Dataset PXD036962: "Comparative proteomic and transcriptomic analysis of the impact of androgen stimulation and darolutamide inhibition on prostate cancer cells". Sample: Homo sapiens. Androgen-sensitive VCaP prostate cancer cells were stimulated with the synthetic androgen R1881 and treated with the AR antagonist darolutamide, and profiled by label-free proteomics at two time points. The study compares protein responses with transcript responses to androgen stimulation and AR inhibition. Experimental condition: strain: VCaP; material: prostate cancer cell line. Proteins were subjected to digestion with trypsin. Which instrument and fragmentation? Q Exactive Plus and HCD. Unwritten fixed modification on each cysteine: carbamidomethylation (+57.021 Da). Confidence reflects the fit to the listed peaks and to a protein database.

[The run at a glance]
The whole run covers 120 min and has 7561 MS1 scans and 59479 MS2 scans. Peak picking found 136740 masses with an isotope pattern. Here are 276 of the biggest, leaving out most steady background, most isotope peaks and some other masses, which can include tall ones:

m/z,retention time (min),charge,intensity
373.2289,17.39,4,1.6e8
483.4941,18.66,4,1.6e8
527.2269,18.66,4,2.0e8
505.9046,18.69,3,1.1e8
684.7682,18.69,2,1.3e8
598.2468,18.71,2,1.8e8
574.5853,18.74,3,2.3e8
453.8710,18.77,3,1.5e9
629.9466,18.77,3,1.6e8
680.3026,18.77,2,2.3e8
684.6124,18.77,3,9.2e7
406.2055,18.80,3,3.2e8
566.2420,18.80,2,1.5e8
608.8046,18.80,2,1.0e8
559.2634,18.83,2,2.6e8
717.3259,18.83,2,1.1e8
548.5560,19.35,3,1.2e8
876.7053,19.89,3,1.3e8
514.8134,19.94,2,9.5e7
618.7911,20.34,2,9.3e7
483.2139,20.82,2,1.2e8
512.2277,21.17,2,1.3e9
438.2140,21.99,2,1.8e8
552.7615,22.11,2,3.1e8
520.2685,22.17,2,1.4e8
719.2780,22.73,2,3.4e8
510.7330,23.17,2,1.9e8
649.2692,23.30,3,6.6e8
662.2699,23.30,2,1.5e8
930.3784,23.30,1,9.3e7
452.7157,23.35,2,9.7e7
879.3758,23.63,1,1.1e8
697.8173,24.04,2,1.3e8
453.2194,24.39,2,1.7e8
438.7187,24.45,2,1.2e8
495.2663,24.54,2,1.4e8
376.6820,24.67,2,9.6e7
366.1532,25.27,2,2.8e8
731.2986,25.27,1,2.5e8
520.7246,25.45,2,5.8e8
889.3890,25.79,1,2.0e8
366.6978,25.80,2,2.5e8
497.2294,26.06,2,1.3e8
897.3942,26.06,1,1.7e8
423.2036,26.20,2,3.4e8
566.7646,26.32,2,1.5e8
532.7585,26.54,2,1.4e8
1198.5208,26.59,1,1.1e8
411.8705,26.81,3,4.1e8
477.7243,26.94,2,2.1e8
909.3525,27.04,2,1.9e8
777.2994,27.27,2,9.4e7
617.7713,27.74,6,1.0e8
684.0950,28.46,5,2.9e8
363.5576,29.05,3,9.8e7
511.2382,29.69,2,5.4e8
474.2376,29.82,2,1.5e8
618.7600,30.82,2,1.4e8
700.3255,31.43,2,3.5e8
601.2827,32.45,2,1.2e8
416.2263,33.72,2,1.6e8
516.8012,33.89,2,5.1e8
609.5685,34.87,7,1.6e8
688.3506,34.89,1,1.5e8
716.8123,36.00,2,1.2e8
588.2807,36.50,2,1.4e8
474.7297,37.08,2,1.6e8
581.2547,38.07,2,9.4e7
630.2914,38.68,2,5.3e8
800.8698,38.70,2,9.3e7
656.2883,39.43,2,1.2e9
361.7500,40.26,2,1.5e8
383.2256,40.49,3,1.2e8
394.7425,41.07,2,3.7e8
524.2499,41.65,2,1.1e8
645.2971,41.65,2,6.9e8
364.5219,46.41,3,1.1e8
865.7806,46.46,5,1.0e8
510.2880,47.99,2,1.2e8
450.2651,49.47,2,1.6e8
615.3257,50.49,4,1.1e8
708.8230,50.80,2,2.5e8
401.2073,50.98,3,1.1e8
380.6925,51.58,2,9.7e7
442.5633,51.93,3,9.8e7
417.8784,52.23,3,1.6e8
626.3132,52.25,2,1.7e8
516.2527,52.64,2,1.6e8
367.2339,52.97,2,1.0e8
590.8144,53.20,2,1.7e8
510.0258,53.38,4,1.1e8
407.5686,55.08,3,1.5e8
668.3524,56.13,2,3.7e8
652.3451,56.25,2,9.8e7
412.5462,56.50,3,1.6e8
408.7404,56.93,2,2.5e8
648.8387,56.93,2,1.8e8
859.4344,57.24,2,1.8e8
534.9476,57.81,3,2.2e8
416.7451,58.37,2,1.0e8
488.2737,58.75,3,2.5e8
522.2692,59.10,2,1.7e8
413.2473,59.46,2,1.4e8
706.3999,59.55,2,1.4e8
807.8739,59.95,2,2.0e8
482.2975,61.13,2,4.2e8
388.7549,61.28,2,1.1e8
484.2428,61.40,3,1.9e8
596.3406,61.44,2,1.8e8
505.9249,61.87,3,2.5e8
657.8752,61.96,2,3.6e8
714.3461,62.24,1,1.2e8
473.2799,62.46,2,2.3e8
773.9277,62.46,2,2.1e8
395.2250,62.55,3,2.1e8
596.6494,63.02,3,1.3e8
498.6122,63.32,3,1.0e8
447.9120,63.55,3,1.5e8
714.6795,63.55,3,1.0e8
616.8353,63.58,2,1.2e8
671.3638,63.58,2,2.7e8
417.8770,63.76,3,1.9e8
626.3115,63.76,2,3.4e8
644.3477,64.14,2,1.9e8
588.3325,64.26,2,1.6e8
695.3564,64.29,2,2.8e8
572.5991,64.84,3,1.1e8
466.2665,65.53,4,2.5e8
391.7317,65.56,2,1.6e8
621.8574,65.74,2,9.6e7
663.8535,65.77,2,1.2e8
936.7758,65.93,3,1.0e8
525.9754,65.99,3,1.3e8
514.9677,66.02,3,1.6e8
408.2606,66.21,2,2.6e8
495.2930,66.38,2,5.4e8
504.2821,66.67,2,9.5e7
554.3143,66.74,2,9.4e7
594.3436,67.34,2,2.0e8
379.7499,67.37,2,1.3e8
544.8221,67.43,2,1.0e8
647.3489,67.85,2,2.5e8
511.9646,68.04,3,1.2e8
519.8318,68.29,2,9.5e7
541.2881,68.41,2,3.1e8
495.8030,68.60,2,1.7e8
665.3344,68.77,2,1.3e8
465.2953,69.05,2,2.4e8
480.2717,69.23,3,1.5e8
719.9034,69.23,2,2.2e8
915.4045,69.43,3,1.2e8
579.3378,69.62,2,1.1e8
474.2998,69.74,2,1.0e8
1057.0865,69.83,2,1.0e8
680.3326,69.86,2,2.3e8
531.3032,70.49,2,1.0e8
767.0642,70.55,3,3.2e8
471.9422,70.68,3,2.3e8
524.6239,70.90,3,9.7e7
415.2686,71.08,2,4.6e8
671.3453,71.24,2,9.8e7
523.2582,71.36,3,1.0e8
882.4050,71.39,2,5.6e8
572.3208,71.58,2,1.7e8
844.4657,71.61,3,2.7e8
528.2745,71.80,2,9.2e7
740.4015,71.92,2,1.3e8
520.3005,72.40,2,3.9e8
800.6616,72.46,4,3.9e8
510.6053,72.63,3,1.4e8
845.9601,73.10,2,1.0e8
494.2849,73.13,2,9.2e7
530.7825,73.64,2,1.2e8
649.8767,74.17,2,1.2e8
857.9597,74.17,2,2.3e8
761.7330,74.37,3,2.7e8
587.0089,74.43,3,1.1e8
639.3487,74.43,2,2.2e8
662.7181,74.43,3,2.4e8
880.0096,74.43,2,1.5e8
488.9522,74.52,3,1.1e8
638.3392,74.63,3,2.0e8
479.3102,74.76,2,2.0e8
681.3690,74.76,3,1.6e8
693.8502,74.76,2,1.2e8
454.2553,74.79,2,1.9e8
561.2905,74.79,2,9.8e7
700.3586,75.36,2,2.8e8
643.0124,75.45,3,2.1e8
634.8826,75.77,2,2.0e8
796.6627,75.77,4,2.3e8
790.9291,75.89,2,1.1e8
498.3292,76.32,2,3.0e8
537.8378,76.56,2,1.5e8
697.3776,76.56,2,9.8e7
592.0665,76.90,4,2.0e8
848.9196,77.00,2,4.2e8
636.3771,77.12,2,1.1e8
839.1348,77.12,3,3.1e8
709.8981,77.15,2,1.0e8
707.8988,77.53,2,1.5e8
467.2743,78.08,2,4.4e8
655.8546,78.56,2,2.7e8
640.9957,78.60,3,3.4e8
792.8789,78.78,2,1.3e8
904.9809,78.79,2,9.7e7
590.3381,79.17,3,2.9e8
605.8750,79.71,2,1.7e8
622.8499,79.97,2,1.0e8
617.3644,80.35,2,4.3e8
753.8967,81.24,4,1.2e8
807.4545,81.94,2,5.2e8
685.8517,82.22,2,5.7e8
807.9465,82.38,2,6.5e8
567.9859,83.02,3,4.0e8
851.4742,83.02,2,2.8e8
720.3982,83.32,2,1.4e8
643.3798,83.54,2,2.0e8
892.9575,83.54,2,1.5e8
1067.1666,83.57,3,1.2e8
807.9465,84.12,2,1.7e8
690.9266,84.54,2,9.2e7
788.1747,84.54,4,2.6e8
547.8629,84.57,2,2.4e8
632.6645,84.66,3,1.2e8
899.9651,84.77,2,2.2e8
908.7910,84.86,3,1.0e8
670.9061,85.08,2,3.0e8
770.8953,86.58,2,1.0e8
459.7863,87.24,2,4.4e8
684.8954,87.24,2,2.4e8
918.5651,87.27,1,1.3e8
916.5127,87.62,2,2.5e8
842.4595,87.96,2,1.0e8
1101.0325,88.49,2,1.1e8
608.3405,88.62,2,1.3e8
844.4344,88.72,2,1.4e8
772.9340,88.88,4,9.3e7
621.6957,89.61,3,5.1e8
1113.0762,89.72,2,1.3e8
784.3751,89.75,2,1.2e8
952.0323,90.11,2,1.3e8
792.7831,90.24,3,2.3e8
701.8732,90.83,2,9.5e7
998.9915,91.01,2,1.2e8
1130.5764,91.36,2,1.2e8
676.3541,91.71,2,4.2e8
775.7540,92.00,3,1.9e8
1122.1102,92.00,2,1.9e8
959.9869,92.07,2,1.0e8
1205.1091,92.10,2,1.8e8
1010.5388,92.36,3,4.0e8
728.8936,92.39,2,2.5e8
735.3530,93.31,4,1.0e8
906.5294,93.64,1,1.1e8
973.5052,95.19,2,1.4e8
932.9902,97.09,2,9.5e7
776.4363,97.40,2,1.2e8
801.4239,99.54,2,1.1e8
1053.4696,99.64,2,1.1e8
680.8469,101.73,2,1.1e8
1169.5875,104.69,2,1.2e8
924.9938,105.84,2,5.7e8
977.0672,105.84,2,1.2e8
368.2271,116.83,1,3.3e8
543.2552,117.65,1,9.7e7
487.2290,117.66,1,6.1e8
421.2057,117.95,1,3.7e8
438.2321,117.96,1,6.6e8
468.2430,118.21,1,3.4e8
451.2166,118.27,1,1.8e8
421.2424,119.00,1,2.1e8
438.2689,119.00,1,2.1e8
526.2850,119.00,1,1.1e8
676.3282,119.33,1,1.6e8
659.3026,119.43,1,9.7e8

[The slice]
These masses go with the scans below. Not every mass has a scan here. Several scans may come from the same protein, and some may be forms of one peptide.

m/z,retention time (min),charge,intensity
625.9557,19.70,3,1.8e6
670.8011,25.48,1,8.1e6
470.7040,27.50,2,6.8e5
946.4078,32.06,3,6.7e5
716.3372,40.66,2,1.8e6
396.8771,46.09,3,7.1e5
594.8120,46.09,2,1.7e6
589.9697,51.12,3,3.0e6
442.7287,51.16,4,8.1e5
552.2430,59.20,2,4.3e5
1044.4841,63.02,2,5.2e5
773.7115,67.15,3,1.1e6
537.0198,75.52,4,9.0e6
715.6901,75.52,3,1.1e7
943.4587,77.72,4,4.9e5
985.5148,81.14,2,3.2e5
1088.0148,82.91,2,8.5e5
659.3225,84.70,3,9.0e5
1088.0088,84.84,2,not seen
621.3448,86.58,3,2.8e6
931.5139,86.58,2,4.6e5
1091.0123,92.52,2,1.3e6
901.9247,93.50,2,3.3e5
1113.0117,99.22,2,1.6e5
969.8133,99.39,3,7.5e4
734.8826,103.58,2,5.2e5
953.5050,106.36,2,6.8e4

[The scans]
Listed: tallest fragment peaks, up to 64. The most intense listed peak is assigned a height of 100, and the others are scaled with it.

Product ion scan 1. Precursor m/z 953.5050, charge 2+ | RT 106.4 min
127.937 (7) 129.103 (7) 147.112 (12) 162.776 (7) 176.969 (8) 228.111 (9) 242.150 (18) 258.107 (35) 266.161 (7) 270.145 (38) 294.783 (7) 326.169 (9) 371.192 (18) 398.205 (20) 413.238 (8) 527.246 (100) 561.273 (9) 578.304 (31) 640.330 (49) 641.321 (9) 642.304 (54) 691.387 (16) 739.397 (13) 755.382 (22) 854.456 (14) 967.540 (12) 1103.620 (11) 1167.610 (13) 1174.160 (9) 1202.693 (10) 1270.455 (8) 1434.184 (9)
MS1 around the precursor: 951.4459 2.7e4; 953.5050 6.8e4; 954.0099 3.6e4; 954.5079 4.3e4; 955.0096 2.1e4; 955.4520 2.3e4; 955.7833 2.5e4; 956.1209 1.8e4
Interpretation: (+27.99)-QIQELVEAIVLPM(+15.99)NHK, 0.90
From: 26S proteasome regulatory subunit 6A (PSMC3, P17980)
Fragment annotation:
- 129.103: y1-H2O+
- 147.112: y1+
- 242.150: a2+
- 258.107: internal-QE
- 266.161: y2-H2O+
- 270.145: b2+
- 371.192: internal-IQE
- 398.205: b3+
- 413.238: internal-LVEA
- 527.246: b4+
- 578.304: y5-CH4SO+
- 640.330: b5+
- 642.304: y5+
- 691.387: y6-CH4SO+
- 739.397: b6+
- 755.382: y6+
- 854.456: y7+
- 967.540: y8+
- 1103.620: y10-CH4SO+
- 1167.610: y10+
- 1202.693: y11-CH4SO+

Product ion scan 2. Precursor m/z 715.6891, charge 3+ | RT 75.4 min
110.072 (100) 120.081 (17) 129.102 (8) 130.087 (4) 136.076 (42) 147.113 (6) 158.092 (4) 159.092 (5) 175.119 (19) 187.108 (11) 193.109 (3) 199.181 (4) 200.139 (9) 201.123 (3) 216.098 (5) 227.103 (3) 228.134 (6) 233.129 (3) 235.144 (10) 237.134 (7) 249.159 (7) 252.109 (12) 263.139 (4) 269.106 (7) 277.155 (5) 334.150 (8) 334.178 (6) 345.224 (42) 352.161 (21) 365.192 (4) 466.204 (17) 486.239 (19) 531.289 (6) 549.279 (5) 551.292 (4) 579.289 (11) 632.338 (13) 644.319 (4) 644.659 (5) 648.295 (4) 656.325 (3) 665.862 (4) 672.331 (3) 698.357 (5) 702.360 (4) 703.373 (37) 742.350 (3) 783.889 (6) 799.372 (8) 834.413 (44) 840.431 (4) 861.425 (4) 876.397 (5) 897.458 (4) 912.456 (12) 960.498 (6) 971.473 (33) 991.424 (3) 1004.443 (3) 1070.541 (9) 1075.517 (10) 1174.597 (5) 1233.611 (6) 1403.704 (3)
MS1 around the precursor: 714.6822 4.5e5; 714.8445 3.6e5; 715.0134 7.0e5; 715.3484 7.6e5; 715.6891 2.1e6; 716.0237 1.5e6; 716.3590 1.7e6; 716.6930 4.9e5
Interpretation: DVHNIYGLYVHMATADGLR, 0.99
From: Neutral alpha-glucosidase AB (GANAB, Q14697)
Fragment annotation:
- 110.072: imm H
- 136.076: imm Y
- 158.092: y1-NH3+
- 175.119: y1+
- 187.108: a2+
- 200.139: internal-NI-CO
- 228.134: internal-NI
- 235.144: internal-YV-CO
- 237.134: internal-VH
- 249.159: internal-IY-CO
- 252.109: internal-HN
- 263.139: internal-YV
- 269.106: internal-HM
- 277.155: internal-IY
- 334.150: b3-H2O+
- 334.178: internal-IYG
- 345.224: y3+
- 352.161: b3+
- 365.192: internal-HNI
- 466.204: b4+
- 486.239: y9++
- 531.289: y5+
- 551.292: a5+
- 579.289: b5+
- 632.338: y6+
- 656.325: b11++
- 702.360: y13++
- 703.373: y7+
- 742.350: b6+
- 783.889: y14++
- 799.372: b7+
- 834.413: y8+
- 840.431: y15++
- 897.458: y16++
- 912.456: b8+
- 971.473: y9+
- 1070.541: y10+
- 1075.517: b9+
- 1174.597: b10+
- 1233.611: y11+
- 1403.704: y13+

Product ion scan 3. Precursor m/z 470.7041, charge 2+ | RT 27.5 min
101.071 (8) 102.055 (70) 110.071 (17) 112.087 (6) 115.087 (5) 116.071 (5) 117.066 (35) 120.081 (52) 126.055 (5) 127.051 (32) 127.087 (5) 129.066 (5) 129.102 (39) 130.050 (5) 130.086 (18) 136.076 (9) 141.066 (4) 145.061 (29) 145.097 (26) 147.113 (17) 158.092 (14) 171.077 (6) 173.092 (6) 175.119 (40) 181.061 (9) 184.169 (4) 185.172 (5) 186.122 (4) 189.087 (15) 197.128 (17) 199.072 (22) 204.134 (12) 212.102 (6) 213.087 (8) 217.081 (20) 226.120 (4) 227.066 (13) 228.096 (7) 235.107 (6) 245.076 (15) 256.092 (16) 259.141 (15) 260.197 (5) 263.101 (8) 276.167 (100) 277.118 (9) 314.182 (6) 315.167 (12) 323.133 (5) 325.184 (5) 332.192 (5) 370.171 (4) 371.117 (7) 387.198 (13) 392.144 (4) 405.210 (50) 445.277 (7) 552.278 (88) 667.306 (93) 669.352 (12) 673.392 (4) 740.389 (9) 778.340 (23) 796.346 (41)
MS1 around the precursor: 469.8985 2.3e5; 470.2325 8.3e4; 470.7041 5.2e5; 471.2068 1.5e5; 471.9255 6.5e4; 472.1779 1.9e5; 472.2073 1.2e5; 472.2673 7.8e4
Interpretation: GSEDFETR, 0.99
From: BCLAF1 and THRAP3 family member 3 (BCLAF3, A2AJT9)
Fragment annotation:
- 102.055: imm E
- 112.087: imm R-NH3
- 117.066: a2+
- 120.081: imm F
- 127.051: b2-H2O+
- 145.061: b2+
- 158.092: y1-NH3+
- 175.119: y1+
- 189.087: internal-SE-CO
- 199.072: internal-SE-H2O
- 217.081: internal-SE
- 227.066: internal-ED-H2O
- 235.107: internal-DF-CO
- 245.076: internal-ED
- 256.092: b3-H2O+
- 259.141: y2-NH3+
- 263.101: internal-DF
- 276.167: y2+
- 277.118: internal-FE
- 371.117: b4-H2O+
- 387.198: y3-H2O+
- 392.144: internal-EDF
- 405.210: y3+
- 552.278: y4+
- 667.306: y5+
- 778.340: y6-H2O+
- 796.346: y6+

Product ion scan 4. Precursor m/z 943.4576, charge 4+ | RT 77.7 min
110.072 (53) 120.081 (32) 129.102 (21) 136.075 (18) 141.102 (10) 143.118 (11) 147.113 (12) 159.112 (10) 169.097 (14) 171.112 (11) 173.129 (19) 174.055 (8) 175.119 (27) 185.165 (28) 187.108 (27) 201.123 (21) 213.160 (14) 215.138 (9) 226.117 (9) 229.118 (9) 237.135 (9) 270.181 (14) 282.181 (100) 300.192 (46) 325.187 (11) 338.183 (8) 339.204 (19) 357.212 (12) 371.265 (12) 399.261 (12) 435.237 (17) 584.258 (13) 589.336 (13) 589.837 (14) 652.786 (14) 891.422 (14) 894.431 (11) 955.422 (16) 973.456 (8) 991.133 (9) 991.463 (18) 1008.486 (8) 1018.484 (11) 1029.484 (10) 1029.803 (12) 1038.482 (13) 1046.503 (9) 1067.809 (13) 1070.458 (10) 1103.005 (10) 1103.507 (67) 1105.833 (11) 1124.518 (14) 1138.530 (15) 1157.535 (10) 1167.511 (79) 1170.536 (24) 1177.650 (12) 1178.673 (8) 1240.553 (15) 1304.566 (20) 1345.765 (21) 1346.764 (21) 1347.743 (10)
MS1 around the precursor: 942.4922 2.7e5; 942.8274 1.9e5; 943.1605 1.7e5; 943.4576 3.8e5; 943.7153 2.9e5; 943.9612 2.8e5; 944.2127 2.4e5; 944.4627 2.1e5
Interpretation: VSIVGLDDSGFLQVHQEGGEVVTVHPDGNSFDM(+15.99)LR picked at isotope +1, 0.85; or something unlisted, 0.15
From: Biotin--protein ligase (HLCS, P50747)
Fragment annotation:
- 110.072: imm H
- 120.081: imm F
- 143.118: internal-GL-CO
- 159.112: a2+
- 169.097: b2-H2O+
- 171.112: internal-GL
- 173.129: internal-SI-CO
- 175.119: y1+
- 185.165: internal-IV-CO
- 187.108: b2+
- 201.123: internal-SI
- 213.160: internal-IV
- 229.118: internal-LD
- 237.135: internal-VH
- 270.181: internal-IVG
- 282.181: b3-H2O+
- 300.192: b3+
- 338.183: internal-TVH
- 357.212: internal-SIVG
- 371.265: a4+
- 399.261: b4+
- 435.237: y3+
- 584.258: y10++
- 652.786: y11++
- 955.422: y8+
- 973.456: y18++
- 991.133: y27+++
- 991.463: y27+++ isotope
- 1029.484: y28+++
- 1067.809: y29+++
- 1070.458: y9+
- 1103.507: y10-CH4SO+
- 1124.518: y31+++
- 1138.530: y21-CH4SO++
- 1157.535: y32+++
- 1167.511: y10+
- 1170.536: y21++
- 1304.566: y11+

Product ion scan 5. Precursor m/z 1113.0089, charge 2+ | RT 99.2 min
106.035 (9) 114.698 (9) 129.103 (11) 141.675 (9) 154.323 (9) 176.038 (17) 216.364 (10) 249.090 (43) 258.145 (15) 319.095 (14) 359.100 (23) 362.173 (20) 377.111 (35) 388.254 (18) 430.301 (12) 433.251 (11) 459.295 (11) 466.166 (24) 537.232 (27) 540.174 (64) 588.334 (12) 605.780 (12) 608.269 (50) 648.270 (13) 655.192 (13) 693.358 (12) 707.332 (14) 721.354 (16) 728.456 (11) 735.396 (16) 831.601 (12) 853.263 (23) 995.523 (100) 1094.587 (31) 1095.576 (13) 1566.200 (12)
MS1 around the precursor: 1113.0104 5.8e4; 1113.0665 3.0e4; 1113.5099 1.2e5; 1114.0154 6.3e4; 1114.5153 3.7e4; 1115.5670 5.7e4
Interpretation: (+27.99)-M(+15.99)SNYDTDLFVPYFEAIQK, 0.90
From: Alanine--tRNA ligase, cytoplasmic (AARS1, P49588)
Fragment annotation:
- 129.103: y1-H2O+
- 176.038: b1+
- 258.145: y2-NH3+
- 359.100: b3-H2O+
- 377.111: b3+
- 388.254: y3+
- 459.295: y4+
- 537.232: internal-PYFE
- 540.174: b4+
- 588.334: y5+
- 608.269: internal-PYFEA
- 655.192: b5+
- 721.354: internal-PYFEAI
- 735.396: y6+
- 853.263: b7-H2O+
- 995.523: y8+
- 1094.587: y9+

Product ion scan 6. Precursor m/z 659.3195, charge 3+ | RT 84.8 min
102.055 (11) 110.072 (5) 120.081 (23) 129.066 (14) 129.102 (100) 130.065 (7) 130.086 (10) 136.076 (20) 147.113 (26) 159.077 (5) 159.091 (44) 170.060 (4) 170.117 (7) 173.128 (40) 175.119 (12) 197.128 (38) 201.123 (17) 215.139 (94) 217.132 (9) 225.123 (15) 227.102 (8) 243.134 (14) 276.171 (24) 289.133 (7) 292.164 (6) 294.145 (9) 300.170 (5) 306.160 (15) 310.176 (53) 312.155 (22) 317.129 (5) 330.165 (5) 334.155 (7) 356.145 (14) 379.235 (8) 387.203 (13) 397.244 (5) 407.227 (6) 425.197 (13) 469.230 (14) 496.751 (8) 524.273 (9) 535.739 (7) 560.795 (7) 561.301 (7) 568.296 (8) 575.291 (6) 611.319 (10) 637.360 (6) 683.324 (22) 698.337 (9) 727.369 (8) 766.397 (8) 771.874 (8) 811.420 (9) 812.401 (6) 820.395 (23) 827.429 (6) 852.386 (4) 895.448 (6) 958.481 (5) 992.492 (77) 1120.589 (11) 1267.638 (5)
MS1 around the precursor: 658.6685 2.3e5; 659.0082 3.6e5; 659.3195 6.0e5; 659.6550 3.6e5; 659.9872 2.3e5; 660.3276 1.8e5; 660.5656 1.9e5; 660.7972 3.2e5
Interpretation: TGIPFSQM(+15.99)IFFDDERR picked at isotope +1, 0.45; or something unlisted, 0.55
From: Magnesium-dependent phosphatase 1 (MDP1, Q86V88), if the peptide is right
Fragment annotation:
- 102.055: imm E
- 120.081: imm F
- 159.077: b2+
- 175.119: y1+
- 575.291: y4+
- 820.395: y13-CH4SO++
- 852.386: y13++
- 1267.638: b11-H2O+

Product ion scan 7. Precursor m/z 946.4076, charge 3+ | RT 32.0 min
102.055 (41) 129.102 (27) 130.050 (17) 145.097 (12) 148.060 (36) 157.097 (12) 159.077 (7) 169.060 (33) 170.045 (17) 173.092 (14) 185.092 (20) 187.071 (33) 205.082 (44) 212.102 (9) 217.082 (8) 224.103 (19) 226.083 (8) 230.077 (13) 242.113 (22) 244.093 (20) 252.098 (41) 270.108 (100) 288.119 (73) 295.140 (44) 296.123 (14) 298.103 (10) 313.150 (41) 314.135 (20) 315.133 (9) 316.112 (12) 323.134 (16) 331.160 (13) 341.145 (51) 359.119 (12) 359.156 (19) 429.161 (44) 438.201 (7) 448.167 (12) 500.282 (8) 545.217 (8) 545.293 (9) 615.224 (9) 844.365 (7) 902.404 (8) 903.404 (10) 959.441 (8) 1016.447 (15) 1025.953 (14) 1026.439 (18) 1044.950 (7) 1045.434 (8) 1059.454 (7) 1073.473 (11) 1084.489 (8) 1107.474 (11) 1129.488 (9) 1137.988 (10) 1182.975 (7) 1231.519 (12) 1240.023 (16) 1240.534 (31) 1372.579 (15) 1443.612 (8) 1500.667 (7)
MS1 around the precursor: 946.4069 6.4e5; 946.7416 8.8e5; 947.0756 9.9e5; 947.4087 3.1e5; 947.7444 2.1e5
Interpretation: EGTAPSEN(+0.98)GETKAEEAQKTESVDNEGE, 0.90
From: High mobility group nucleosome-binding domain-containing protein 3 (HMGN3, Q15651)
Fragment annotation:
- 102.055: a1+
- 130.050: y1-H2O+
- 145.097: internal-TA-CO
- 148.060: y1+
- 157.097: internal-PS-CO
- 159.077: a2+
- 169.060: b2-H2O+
- 173.092: internal-TA
- 185.092: internal-PS
- 187.071: b2+
- 205.082: y2+
- 217.082: internal-SE
- 226.083: internal-NE-H2O
- 230.077: internal-DN
- 244.093: internal-NE
- 270.108: b3-H2O+
- 288.119: b3+
- 296.123: internal-PSE-H2O
- 314.135: internal-PSE
- 316.112: y3-H2O+
- 331.160: a4+
- 341.145: b4-H2O+
- 359.119: internal-DNE
- 359.156: b4+
- 429.161: internal-PSEN(+0.98)
- 438.201: b5-H2O+
- 448.167: y4+
- 615.224: internal-PSEN(+0.98)GE
- 1025.953: y19++
- 1107.474: y10+
- 1231.519: y23-NH3++
- 1240.023: y23++
- 1240.534: y23++ isotope

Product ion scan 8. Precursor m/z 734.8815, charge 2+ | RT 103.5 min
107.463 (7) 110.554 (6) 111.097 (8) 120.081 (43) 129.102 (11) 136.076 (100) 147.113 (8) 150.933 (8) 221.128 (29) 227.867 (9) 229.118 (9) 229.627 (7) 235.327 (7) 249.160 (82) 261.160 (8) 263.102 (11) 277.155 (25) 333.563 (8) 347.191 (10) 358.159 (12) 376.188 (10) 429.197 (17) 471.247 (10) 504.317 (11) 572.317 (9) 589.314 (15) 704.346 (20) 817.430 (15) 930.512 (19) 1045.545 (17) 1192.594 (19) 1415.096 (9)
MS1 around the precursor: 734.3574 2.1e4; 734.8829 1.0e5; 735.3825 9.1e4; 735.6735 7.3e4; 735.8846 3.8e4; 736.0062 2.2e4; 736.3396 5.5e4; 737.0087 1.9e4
Interpretation: YLFDLLDELAEK, 0.99
From: Plexin-B3 (PLXNB3, Q9ULL4)
Fragment annotation:
- 120.081: imm F
- 129.102: y1-H2O+
- 136.076: imm Y
- 147.113: y1+
- 229.118: internal-DL
- 249.160: a2+
- 261.160: internal-LF
- 263.102: internal-FD
- 277.155: b2+
- 347.191: y3+
- 358.159: internal-LDE
- 376.188: internal-LFD
- 429.197: internal-DELA
- 471.247: internal-LLDE
- 589.314: y5+
- 704.346: y6+
- 817.430: y7+
- 930.512: y8+
- 1045.545: y9+
- 1192.594: y10+

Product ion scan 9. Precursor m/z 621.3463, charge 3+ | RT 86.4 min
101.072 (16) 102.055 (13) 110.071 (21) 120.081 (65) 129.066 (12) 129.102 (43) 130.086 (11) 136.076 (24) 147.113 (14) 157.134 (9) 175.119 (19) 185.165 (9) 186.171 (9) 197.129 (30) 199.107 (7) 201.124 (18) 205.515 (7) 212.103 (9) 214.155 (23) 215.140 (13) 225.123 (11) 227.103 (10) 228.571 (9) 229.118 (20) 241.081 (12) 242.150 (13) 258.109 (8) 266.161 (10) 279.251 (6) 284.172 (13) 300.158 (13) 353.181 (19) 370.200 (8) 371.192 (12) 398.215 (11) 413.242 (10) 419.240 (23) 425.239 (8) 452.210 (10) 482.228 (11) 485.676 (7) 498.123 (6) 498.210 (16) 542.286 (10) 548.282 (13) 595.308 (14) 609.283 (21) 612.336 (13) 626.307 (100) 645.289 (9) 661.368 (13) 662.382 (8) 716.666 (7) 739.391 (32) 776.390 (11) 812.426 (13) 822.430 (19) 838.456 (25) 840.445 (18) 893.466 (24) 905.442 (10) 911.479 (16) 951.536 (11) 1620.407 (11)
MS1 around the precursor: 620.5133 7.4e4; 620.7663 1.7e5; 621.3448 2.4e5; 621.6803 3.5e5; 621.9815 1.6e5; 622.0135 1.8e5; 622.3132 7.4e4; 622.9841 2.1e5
Interpretation: QIQELVEAIVLPMNHK, 0.98
From: 26S proteasome regulatory subunit 6A (PSMC3, P17980)
Fragment annotation:
- 101.072: a1+
- 102.055: imm E
- 110.071: imm H
- 129.102: y1-H2O+
- 130.086: y1-NH3+
- 147.113: y1+
- 201.124: internal-VE-CO
- 214.155: a2+
- 225.123: b2-NH3+
- 229.118: internal-VE
- 242.150: b2+
- 258.109: internal-QE
- 266.161: y2-H2O+
- 284.172: y2+
- 353.181: b3-NH3+
- 370.200: y6++
- 371.192: internal-IQE
- 398.215: y3+
- 413.242: internal-LVEA
- 482.228: b4-NH3+
- 595.308: b5-NH3+
- 609.283: y5-NH3+
- 612.336: b5+
- 626.307: y5+
- 739.391: y6+
- 822.430: b7-H2O+
- 838.456: y7+
- 840.445: b7+
- 893.466: b8-H2O+
- 911.479: b8+
- 951.536: y8+
Likely co-fragmented peptide: KIPNPDFFEDLEPFR, charge 3, m/z 621.98; its peaks: y1+ 175.119, y3+ 419.240, y4+ 548.282, y5+ 661.368, y6+ 776.390, b7+ 812.426, y7+ 905.442

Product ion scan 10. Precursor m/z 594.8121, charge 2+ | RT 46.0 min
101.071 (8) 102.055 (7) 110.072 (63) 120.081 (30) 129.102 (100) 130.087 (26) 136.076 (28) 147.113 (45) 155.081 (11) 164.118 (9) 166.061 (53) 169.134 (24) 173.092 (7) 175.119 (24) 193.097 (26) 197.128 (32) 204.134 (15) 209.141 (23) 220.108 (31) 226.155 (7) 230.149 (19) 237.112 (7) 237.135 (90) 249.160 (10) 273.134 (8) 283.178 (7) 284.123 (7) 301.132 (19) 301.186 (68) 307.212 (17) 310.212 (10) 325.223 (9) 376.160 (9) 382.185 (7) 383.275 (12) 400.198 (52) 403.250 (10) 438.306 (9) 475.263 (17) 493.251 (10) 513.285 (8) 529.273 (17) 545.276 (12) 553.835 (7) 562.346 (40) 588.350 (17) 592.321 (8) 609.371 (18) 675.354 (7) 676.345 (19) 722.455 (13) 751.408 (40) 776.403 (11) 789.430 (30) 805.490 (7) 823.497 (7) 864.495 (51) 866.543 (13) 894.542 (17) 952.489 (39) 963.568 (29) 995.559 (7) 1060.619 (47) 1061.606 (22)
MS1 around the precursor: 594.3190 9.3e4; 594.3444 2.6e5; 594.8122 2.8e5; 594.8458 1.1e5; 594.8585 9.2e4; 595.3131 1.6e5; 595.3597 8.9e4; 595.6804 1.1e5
Interpretation: VHYLFGGNPGK, 0.99
From: Muskelin (MKLN1, Q9UL63)
Fragment annotation:
- 110.072: imm H
- 120.081: imm F
- 129.102: y1-H2O+
- 130.087: y1-NH3+
- 136.076: imm Y
- 147.113: y1+
- 155.081: internal-PG
- 204.134: y2+
- 209.141: a2+
- 237.135: b2+
- 273.134: internal-HY-CO
- 283.178: y3-H2O+
- 301.132: internal-HY
- 301.186: y3+
- 376.160: internal-FGGN
- 382.185: b3-H2O+
- 400.198: b3+
- 493.251: b9++
- 513.285: b4+
- 529.273: y6+
- 545.276: y10++
- 676.345: y7+
- 789.430: y8+
- 952.489: y9+

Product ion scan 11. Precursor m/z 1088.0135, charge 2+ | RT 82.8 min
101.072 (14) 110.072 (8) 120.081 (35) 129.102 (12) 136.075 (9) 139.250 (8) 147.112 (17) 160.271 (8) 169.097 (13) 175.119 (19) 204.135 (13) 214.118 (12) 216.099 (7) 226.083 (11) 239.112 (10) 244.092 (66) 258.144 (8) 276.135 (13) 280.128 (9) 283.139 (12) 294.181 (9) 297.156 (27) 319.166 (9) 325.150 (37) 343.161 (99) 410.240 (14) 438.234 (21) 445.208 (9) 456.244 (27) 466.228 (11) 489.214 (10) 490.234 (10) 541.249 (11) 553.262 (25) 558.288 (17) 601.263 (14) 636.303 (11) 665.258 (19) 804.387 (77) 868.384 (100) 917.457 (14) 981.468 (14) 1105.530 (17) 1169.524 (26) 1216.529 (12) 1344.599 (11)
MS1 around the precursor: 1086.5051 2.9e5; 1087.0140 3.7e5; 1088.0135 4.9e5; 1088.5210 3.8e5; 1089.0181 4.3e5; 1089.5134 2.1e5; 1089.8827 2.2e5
Interpretation: ENVIFFQQGMLPAM(+15.99)SFDGK, 0.99
From: UDP-N-acetylhexosamine pyrophosphorylase (UAP1, Q16222)
Fragment annotation:
- 101.072: imm Q
- 120.081: imm F
- 129.102: y1-H2O+
- 147.112: y1+
- 169.097: internal-PA
- 204.135: y2+
- 214.118: internal-NV
- 216.099: a2+
- 226.083: b2-H2O+
- 244.092: b2+
- 276.135: internal-FQ
- 325.150: b3-H2O+
- 343.161: b3+
- 438.234: b4-H2O+
- 456.244: b4+
- 466.228: y4+
- 553.262: y5+
- 665.258: internal-PAM(+15.99)SFD
- 804.387: y8-CH4SO+
- 868.384: y8+
- 981.468: y9+
- 1105.530: y11-CH4SO+
- 1169.524: y11+

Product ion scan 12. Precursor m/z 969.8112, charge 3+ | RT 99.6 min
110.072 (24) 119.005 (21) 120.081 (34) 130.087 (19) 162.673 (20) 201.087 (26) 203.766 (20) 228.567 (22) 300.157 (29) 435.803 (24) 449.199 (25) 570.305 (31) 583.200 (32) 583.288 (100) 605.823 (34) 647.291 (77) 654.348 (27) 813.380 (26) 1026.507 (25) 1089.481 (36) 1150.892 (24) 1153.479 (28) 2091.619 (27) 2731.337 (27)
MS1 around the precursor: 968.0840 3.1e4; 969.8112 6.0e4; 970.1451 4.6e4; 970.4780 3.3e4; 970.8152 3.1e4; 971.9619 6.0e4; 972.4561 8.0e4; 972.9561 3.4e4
Interpretation: KLDPAEPFAGLASSALSVFETEPGGGGM(+15.99)R, 0.60; or something unlisted, 0.40
From: GATOR2 complex protein WDR24 (WDR24, Q96S15), if the peptide is right
Fragment annotation:
- 120.081: imm F
- 570.305: b11++
- 583.288: y7-CH4SO+
- 605.823: b12++
- 647.291: y7+
- 654.348: b6+
- 813.380: y9-CH4SO+
- 1026.507: b10+
- 1153.479: y11+

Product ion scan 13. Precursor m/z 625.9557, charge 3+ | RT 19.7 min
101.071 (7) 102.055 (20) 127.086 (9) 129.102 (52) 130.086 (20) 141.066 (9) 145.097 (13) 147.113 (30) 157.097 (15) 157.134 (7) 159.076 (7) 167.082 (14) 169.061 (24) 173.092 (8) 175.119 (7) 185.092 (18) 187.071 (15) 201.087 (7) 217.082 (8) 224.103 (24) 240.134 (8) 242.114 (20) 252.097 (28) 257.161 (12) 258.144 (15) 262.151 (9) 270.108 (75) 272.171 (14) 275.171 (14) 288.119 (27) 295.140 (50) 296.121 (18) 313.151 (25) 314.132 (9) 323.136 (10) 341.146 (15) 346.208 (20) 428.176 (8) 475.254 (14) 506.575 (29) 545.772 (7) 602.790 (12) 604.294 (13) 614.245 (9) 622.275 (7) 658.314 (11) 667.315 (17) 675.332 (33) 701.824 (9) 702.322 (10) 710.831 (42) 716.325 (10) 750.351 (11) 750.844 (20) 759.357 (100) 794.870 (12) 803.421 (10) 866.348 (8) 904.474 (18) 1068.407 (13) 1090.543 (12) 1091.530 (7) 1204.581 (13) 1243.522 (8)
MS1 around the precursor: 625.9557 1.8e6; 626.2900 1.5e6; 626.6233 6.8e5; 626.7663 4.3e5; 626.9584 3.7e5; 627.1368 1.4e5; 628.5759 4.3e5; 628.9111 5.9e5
Compared with scan 7, this peptide measures about 961.36 Da lighter. Recurring here: scan 7's b2+ and b3+. Shifted by that mass, divided by the ion's charge: that scan's y23++ to 759.357 (y14++ here).
Interpretation: EGTAPSENGETKAEEAQK, 0.99
From: High mobility group nucleosome-binding domain-containing protein 3 (HMGN3, Q15651)
Fragment annotation:
- 101.071: imm Q
- 102.055: a1+
- 129.102: y1-H2O+
- 130.086: y1-NH3+
- 145.097: internal-TA-CO
- 147.113: y1+
- 157.097: internal-PS-CO
- 159.076: a2+
- 167.082: internal-PS-H2O
- 169.061: b2-H2O+
- 173.092: internal-TA
- 185.092: internal-PS
- 187.071: b2+
- 201.087: internal-AE
- 217.082: internal-SE
- 257.161: y2-H2O+
- 258.144: y2-NH3+
- 270.108: b3-H2O+
- 275.171: y2+
- 288.119: b3+
- 314.132: internal-PSE
- 341.146: b4-H2O+
- 346.208: y3+
- 428.176: internal-PSEN
- 475.254: y4+
- 545.772: y10++
- 602.790: y11++
- 604.294: y5+
- 614.245: internal-PSENGE
- 667.315: y12++
- 675.332: y6+
- 701.824: y13-H2O++
- 702.322: y13-NH3++
- 710.831: y13++
- 750.351: y14-H2O++
- 750.844: y14-NH3++
- 759.357: y14++
- 794.870: y15++
- 803.421: y7+
- 904.474: y8+
- 1090.543: y10+
- 1204.581: y11+

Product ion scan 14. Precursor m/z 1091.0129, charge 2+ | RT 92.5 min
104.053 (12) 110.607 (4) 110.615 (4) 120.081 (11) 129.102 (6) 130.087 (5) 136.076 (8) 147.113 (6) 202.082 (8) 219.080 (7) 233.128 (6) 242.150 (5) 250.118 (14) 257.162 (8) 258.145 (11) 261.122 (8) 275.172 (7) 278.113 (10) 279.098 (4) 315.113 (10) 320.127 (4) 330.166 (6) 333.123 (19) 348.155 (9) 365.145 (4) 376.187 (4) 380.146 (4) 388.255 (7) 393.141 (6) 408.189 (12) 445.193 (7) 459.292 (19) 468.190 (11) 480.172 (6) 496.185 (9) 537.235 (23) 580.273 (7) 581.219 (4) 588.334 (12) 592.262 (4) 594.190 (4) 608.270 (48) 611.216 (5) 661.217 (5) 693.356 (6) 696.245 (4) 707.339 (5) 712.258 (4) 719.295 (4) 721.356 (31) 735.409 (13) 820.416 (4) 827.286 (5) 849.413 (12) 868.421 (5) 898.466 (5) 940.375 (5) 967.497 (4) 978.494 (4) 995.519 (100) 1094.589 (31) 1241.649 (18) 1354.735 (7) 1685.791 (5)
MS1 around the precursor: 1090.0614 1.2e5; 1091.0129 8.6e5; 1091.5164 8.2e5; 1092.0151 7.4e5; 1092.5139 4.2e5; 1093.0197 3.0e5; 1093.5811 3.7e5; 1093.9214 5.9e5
Relative to scan 5, this peptide measures about 43.99 Da lighter. Recurring here: that scan's y3+, y4+, y5+, y6+, y8+ and y9+. Shifted by that mass: that scan's b3+ to 333.123, b4+ to 496.185.
Interpretation: MSNYDTDLFVPYFEAIQK, 0.99
From: Alanine--tRNA ligase, cytoplasmic (AARS1, P49588)
Fragment annotation:
- 104.053: imm M
- 120.081: imm F
- 129.102: y1-H2O+
- 130.087: y1-NH3+
- 136.076: imm Y
- 147.113: y1+
- 202.082: internal-SN
- 219.080: b2+
- 233.128: internal-PY-CO
- 242.150: internal-IQ
- 250.118: internal-NY-CO
- 257.162: y2-H2O+
- 258.145: y2-NH3+
- 261.122: internal-PY
- 275.172: y2+
- 278.113: internal-NY
- 279.098: internal-YD
- 315.113: b3-H2O+
- 330.166: internal-TDL
- 333.123: b3+
- 348.155: internal-FEA
- 365.145: internal-SNY
- 376.187: internal-DLF
- 380.146: internal-YDT
- 388.255: y3+
- 393.141: internal-NYD
- 408.189: internal-PYF
- 445.193: internal-DTDL
- 459.292: y4+
- 468.190: a4+
- 480.172: internal-SNYD
- 496.185: b4+
- 537.235: internal-PYFE
- 588.334: y5+
- 594.190: b5-NH3+
- 608.270: internal-PYFEA
- 611.216: b5+
- 712.258: b6+
- 721.356: internal-PYFEAI
- 735.409: y6+
- 827.286: b7+
- 898.466: y7+
- 940.375: b8+
- 978.494: y8-NH3+
- 995.519: y8+
- 1094.589: y9+
- 1241.649: y10+
- 1354.735: y11+

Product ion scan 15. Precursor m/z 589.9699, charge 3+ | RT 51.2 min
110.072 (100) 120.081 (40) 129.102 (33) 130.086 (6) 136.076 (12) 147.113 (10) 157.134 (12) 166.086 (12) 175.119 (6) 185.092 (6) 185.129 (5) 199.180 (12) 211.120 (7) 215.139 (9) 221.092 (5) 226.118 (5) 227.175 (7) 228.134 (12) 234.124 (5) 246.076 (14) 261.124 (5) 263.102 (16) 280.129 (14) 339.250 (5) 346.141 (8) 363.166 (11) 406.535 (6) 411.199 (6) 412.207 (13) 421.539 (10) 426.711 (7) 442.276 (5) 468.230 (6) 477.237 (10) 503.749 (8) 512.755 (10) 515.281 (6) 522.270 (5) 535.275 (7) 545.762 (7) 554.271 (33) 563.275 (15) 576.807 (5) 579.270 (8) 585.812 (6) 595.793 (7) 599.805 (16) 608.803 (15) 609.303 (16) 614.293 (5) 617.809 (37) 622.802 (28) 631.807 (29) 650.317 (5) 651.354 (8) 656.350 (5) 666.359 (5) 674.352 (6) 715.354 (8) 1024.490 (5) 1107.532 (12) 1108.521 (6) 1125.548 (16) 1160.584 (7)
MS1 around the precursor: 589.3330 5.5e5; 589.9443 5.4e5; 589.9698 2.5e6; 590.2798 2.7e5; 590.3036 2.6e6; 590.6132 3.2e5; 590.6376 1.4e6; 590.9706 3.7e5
Interpretation: RPIM(+15.99)SNHTATHILNF, 0.99
From: Alanine--tRNA ligase, cytoplasmic (AARS1, P49588)
Fragment annotation:
- 110.072: imm H
- 120.081: imm F
- 166.086: y1+
- 175.119: b3-H2O++
- 199.180: internal-IL-CO
- 227.175: internal-IL
- 228.134: internal-LN
- 263.102: y2-NH3+
- 280.129: y2+
- 339.250: a3+
- 411.199: internal-HTAT
- 426.711: b7++
- 468.230: b8-H2O++
- 477.237: b8++
- 503.749: b9-H2O++
- 512.755: b9++
- 554.271: b10-H2O++
- 563.275: b10++
- 622.802: b11-H2O++
- 631.807: b11++
- 651.354: b6-CH4SO+
- 715.354: b6+
- 1024.490: b9+
- 1107.532: b10-H2O+
- 1108.521: b10-NH3+
- 1125.548: b10+

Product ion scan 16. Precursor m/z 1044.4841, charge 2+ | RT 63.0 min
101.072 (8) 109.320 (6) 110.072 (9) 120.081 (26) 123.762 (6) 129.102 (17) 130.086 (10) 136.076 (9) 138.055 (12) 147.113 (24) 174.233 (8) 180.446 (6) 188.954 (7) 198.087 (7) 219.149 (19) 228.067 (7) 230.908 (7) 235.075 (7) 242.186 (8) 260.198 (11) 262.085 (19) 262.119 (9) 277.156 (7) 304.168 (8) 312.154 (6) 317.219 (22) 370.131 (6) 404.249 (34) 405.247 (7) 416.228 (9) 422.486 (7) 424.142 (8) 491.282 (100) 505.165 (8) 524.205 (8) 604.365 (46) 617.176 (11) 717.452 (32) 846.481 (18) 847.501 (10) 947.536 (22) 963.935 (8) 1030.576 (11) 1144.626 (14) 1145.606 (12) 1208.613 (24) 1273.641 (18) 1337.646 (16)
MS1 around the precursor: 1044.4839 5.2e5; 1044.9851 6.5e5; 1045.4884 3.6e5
Interpretation: VFGGM(+15.99)NEENM(+15.99)TELLSSGLK, 0.99
From: Muskelin (MKLN1, Q9UL63)
Fragment annotation:
- 120.081: imm F
- 129.102: y1-H2O+
- 130.086: y1-NH3+
- 147.113: y1+
- 219.149: a2+
- 242.186: y2-H2O+
- 260.198: y2+
- 262.085: internal-M(+15.99)N
- 262.119: internal-FGG
- 304.168: b3+
- 317.219: y3+
- 404.249: y4+
- 491.282: y5+
- 604.365: y6+
- 717.452: y7+
- 846.481: y8+
- 947.536: y9+
- 1030.576: y10-CH4SO+
- 1144.626: y11-CH4SO+
- 1208.613: y11+
- 1337.646: y12+

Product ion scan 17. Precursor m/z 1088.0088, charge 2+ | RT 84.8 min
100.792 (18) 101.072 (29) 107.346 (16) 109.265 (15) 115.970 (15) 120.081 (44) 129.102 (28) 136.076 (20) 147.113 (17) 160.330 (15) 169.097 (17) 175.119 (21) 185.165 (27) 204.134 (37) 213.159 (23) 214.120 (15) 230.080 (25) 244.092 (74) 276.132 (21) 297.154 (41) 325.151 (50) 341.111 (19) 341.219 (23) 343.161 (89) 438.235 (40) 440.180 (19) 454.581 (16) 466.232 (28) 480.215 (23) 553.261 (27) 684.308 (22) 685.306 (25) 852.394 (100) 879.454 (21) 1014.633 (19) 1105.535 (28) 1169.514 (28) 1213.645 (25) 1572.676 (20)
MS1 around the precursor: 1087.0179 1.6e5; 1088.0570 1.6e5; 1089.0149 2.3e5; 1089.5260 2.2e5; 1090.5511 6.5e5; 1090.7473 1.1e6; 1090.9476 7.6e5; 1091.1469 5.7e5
Same precursor as scan 11, but 2 min later. A modification may sit on another residue here, which would move the fragments between the two sites. Shared peaks include scan 11's b2+, b3+, y1+, y2+, y4+ and y5+.
Interpretation: ENVIFFQQGM(+15.99)LPAMSFDGK, 0.90
From: UDP-N-acetylhexosamine pyrophosphorylase (UAP1, Q16222)
Fragment annotation:
- 101.072: imm Q
- 120.081: imm F
- 129.102: y1-H2O+
- 147.113: y1+
- 169.097: internal-PA
- 185.165: internal-VI-CO
- 204.134: y2+
- 213.159: internal-VI
- 214.120: internal-NV
- 244.092: b2+
- 276.132: internal-FQ
- 325.151: b3-H2O+
- 343.161: b3+
- 438.235: b4-H2O+
- 466.232: y4+
- 553.261: y5+
- 684.308: y6+
- 852.394: y8+
- 1105.535: y11-CH4SO+

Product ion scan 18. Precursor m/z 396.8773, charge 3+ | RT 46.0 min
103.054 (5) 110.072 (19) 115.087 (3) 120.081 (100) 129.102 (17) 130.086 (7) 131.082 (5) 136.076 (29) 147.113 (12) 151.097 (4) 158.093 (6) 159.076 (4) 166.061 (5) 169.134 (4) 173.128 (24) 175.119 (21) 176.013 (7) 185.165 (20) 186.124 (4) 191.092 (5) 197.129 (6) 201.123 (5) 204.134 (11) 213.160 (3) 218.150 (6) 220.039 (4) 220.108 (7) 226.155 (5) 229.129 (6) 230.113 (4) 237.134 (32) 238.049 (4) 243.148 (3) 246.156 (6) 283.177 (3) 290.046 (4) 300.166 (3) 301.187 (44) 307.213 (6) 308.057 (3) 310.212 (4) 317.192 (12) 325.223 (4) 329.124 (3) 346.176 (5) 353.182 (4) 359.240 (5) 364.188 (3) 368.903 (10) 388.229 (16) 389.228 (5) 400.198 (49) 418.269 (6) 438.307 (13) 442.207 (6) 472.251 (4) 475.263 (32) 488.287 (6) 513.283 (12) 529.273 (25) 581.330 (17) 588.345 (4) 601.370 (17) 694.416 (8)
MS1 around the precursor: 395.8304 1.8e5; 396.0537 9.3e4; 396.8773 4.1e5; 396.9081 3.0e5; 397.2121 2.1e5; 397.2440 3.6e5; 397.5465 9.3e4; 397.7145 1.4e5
The same neutral mass as scan 10, at another charge and at about the same time. Shared peaks include scan 10's b2+, b3+, b4+, y1+, y2+, y3+ and y6+.
Interpretation: VHYLFGGNPGK, 0.99
From: Muskelin (MKLN1, Q9UL63)
Fragment annotation:
- 110.072: imm H
- 120.081: imm F
- 129.102: y1-H2O+
- 130.086: y1-NH3+
- 136.076: imm Y
- 147.113: y1+
- 151.097: y3++
- 186.124: y2-H2O+
- 204.134: y2+
- 237.134: b2+
- 283.177: y3-H2O+
- 301.187: y3+
- 400.198: b3+
- 472.251: y5+
- 513.283: b4+
- 529.273: y6+

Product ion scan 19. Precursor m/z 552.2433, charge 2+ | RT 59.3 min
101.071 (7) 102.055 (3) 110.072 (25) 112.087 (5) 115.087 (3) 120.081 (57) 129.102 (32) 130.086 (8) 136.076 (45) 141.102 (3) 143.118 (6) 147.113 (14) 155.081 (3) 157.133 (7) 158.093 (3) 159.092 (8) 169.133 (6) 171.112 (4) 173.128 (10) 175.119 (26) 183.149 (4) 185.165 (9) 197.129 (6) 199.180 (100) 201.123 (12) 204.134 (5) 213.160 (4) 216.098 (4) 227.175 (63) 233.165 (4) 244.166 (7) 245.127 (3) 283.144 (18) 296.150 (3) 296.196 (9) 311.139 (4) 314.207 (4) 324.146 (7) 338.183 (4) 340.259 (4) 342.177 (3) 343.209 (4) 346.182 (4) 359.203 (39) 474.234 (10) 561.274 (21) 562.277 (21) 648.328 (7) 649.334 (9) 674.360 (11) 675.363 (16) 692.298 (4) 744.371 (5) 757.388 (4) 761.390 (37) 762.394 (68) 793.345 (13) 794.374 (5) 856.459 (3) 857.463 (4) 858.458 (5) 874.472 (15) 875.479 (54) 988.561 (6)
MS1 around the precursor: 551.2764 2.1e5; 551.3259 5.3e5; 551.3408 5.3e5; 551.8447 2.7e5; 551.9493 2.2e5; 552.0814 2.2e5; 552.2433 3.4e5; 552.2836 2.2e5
Interpretation: YFTW(+31.99)DPSR, 0.75; or something unlisted, 0.25
From: Neutral alpha-glucosidase AB (GANAB, Q14697), if the peptide is right
Fragment annotation:
- 112.087: imm R-NH3
- 120.081: imm F
- 136.076: imm Y
- 158.093: y1-NH3+
- 159.092: imm W
- 175.119: y1+
- 245.127: y2-NH3+
- 283.144: a2+
- 311.139: b2+
- 342.177: y3-NH3+
- 359.203: y3+
- 474.234: y4+
- 692.298: y5+
- 793.345: y6+

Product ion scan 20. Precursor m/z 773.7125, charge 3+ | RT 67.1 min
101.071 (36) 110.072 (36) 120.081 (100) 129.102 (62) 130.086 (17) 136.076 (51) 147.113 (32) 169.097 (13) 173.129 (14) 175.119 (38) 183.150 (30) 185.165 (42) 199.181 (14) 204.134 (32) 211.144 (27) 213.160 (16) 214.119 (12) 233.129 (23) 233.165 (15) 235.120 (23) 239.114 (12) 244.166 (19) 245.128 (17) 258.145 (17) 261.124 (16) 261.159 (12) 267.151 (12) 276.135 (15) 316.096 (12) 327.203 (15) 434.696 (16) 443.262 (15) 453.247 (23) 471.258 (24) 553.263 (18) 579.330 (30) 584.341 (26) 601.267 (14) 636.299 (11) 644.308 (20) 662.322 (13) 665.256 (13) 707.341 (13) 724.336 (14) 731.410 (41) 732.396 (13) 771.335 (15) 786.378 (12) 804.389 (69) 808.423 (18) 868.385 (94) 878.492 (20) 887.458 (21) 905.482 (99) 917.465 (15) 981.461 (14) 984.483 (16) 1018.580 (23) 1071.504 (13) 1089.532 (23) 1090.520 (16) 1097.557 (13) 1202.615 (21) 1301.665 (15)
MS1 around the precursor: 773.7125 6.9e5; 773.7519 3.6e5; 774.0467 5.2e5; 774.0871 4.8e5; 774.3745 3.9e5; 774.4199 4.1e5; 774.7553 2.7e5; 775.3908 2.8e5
Against scan 11, this peptide measures about 144.10 Da heavier. The peaks in common include scan 11's y1+, y2+, y5+, y8+ and y9+.
Interpretation: KENVIFFQQGM(+15.99)LPAM(+15.99)SFDGK, 0.99
From: UDP-N-acetylhexosamine pyrophosphorylase (UAP1, Q16222)
Fragment annotation:
- 101.071: imm Q
- 120.081: imm F
- 129.102: y1-H2O+
- 130.086: y1-NH3+
- 147.113: y1+
- 204.134: y2+
- 258.145: b2+
- 327.203: internal-NVI
- 434.696: y8++
- 443.262: a4+
- 453.247: b4-H2O+
- 471.258: b4+
- 553.263: y5+
- 584.341: b5+
- 636.299: y6-CH4SO+
- 665.256: internal-PAM(+15.99)SFD
- 707.341: y7-CH4SO+
- 731.410: b6+
- 771.335: y7+
- 804.389: y8-CH4SO+
- 868.385: y8+
- 981.461: y9+

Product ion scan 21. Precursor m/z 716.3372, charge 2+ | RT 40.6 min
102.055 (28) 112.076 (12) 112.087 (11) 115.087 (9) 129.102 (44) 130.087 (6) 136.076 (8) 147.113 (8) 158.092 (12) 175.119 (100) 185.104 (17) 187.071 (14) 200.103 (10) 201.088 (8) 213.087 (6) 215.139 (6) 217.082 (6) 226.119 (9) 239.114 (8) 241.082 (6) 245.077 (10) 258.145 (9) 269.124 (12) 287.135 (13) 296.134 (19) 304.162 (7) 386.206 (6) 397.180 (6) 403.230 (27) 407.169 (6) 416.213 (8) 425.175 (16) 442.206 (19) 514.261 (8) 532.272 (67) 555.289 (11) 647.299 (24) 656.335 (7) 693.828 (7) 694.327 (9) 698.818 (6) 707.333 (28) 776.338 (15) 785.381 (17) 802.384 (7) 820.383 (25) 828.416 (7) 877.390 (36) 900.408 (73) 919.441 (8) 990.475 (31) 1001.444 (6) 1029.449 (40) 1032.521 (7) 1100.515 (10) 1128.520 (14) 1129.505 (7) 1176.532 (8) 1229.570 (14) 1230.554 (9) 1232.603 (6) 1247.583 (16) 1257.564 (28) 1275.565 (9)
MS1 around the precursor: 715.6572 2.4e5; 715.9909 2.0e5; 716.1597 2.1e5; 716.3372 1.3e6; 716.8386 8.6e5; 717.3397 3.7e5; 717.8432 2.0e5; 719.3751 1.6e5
Interpretation: (+27.99)-RAGELTEDEVER, 0.90
From: Small ribosomal subunit protein uS13 (RPS18, P62269)
Fragment annotation:
- 102.055: imm E
- 112.087: imm R-NH3
- 158.092: y1-NH3+
- 175.119: y1+
- 185.104: b1+
- 187.071: internal-GE
- 215.139: internal-LT
- 217.082: internal-ED-CO
- 239.114: b2-NH3+
- 245.077: internal-ED
- 287.135: y2-NH3+
- 296.134: b3-NH3+
- 304.162: y2+
- 386.206: y3-NH3+
- 403.230: y3+
- 425.175: b4-NH3+
- 442.206: b4+
- 514.261: y4-H2O+
- 532.272: y4+
- 555.289: b5+
- 647.299: y5+
- 656.335: b6+
- 707.333: precursor-H2O++
- 776.338: y6+
- 785.381: b7+
- 877.390: y7+
- 900.408: b8+
- 990.475: y8+
- 1029.449: b9+
- 1100.515: a10+
- 1128.520: b10+
- 1176.532: y10+
- 1229.570: y11-H2O+
- 1230.554: y11-NH3+
- 1247.583: y11+
- 1257.564: b11+

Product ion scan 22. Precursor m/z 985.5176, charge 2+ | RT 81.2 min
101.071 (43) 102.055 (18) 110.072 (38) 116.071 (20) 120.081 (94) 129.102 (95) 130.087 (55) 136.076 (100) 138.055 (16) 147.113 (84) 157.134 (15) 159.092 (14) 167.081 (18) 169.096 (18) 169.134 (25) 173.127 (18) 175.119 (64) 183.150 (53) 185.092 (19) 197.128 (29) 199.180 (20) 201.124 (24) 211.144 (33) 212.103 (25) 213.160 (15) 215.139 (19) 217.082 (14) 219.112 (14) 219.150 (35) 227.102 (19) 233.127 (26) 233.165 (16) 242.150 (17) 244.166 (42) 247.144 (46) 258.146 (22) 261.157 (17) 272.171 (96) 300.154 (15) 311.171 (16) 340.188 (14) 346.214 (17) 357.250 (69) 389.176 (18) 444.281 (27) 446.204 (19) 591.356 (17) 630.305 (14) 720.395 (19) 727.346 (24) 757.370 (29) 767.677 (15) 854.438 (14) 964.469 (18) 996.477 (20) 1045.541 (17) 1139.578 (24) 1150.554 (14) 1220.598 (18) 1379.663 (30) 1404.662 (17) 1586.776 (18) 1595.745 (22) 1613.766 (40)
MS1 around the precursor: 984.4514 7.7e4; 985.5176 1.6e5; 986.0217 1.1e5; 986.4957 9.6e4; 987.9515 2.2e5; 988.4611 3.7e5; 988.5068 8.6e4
Interpretation: FVVYEVLREDEFSPLK, 0.99
From: UDP-N-acetylhexosamine pyrophosphorylase (UAP1, Q16222)
Fragment annotation:
- 102.055: imm E
- 120.081: imm F
- 129.102: y1-H2O+
- 130.087: y1-NH3+
- 136.076: imm Y
- 147.113: y1+
- 219.150: a2+
- 247.144: b2+
- 346.214: b3+
- 357.250: y3+
- 444.281: y4+
- 591.356: y5+
- 720.395: y6+
- 964.469: y8+
- 1379.663: b11+
- 1595.745: b13-H2O+
- 1613.766: b13+

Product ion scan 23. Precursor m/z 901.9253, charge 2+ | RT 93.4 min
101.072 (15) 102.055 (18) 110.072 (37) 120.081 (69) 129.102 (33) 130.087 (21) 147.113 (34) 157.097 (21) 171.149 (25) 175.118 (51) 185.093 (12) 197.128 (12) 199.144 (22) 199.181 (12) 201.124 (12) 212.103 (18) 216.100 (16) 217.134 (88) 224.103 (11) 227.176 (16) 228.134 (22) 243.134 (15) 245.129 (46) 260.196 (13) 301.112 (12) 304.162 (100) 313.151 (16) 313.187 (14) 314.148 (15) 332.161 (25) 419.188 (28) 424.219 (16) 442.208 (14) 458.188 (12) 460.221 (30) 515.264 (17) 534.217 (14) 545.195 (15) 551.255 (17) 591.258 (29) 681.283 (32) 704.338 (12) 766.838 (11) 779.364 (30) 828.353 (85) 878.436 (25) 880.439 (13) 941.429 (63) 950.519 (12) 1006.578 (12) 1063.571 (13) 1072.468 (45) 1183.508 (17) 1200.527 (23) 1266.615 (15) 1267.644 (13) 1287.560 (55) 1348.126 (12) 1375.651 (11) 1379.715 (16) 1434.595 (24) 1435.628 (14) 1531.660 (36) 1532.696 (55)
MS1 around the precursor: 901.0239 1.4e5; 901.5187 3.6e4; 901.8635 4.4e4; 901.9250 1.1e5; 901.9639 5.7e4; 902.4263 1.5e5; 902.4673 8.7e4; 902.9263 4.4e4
Interpretation: TGIPFSQMIFFDDER, 0.99
From: Magnesium-dependent phosphatase 1 (MDP1, Q86V88)
Fragment annotation:
- 101.072: imm Q
- 102.055: imm E
- 120.081: imm F
- 175.118: y1+
- 304.162: y2+
- 314.148: internal-PFS-H2O
- 332.161: internal-PFS
- 419.188: y3+
- 460.221: internal-SQMI
- 534.217: y4+
- 591.258: internal-PFSQM
- 681.283: y5+
- 704.338: internal-PFSQMI
- 828.353: y6+
- 941.429: y7+
- 1072.468: y8+
- 1183.508: y9-NH3+
- 1200.527: y9+
- 1287.560: y10+
- 1531.660: y12+

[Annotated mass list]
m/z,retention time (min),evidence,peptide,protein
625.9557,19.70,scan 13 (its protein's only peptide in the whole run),EGTAPSENGETKAEEAQK,HMGN3 (rests on one peptide)
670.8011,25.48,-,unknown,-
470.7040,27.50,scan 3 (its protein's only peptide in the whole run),GSEDFETR,BCLAF3 (rests on one peptide)
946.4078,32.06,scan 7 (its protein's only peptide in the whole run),EGTAPSEN(+0.98)GETKAEEAQKTESVDNEGE,HMGN3 (rests on one peptide)
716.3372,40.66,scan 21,(+27.99)-RAGELTEDEVER,RPS18
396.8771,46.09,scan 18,VHYLFGGNPGK,MKLN1
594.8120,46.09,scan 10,VHYLFGGNPGK,MKLN1
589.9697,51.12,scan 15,RPIM(+15.99)SNHTATHILNF,AARS1
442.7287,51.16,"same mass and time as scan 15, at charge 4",RPIM(+15.99)SNHTATHILNF,AARS1
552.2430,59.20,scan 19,YFTW(+31.99)DPSR (uncertain),"GANAB, if the peptide is right"
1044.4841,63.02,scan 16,VFGGM(+15.99)NEENM(+15.99)TELLSSGLK,MKLN1
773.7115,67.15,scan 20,KENVIFFQQGM(+15.99)LPAM(+15.99)SFDGK,UAP1
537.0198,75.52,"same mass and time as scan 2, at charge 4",DVHNIYGLYVHMATADGLR,GANAB
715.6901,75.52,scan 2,DVHNIYGLYVHMATADGLR,GANAB
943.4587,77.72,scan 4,VSIVGLDDSGFLQVHQEGGEVVTVHPDGNSFDM(+15.99)LR picked at isotope +1,HLCS
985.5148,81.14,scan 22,FVVYEVLREDEFSPLK,UAP1
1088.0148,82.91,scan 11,ENVIFFQQGMLPAM(+15.99)SFDGK,UAP1
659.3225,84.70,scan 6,TGIPFSQM(+15.99)IFFDDERR picked at isotope +1 (only a guess),"MDP1, if the peptide is right"
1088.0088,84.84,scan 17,ENVIFFQQGM(+15.99)LPAMSFDGK,UAP1
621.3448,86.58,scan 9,QIQELVEAIVLPMNHK,PSMC3
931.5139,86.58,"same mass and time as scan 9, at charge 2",QIQELVEAIVLPMNHK,PSMC3
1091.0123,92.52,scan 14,MSNYDTDLFVPYFEAIQK,AARS1
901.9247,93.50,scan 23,TGIPFSQMIFFDDER,MDP1
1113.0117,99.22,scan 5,(+27.99)-M(+15.99)SNYDTDLFVPYFEAIQK,AARS1
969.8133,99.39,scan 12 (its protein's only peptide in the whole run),KLDPAEPFAGLASSALSVFETEPGGGGM(+15.99)R (uncertain),"WDR24, if the peptide is right (rests on one peptide)"
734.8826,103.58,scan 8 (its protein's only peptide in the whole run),YLFDLLDELAEK,PLXNB3 (rests on one peptide)
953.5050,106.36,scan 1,(+27.99)-QIQELVEAIVLPM(+15.99)NHK,PSMC3

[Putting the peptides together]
- Scans 5, 14 and 15: 2 peptides of Alanine--tRNA ligase, cytoplasmic (AARS1, P49588). These scans cover residues 255-272 and 599-613 of its 968 residues.
- Scans 7 and 13: 2 peptides of High mobility group nucleosome-binding domain-containing protein 3 (HMGN3, Q15651). These scans cover residues 73-99 of its 99 residues.
- Scans 10, 16 and 18: 2 peptides of Muskelin (MKLN1, Q9UL63). These scans cover residues 89-107 and 597-607 of its 735 residues.
- Scans 11, 17, 20 and 22: 3 peptides of UDP-N-acetylhexosamine pyrophosphorylase (UAP1, Q16222). These scans cover residues 188-207 and 392-407 of its 522 residues.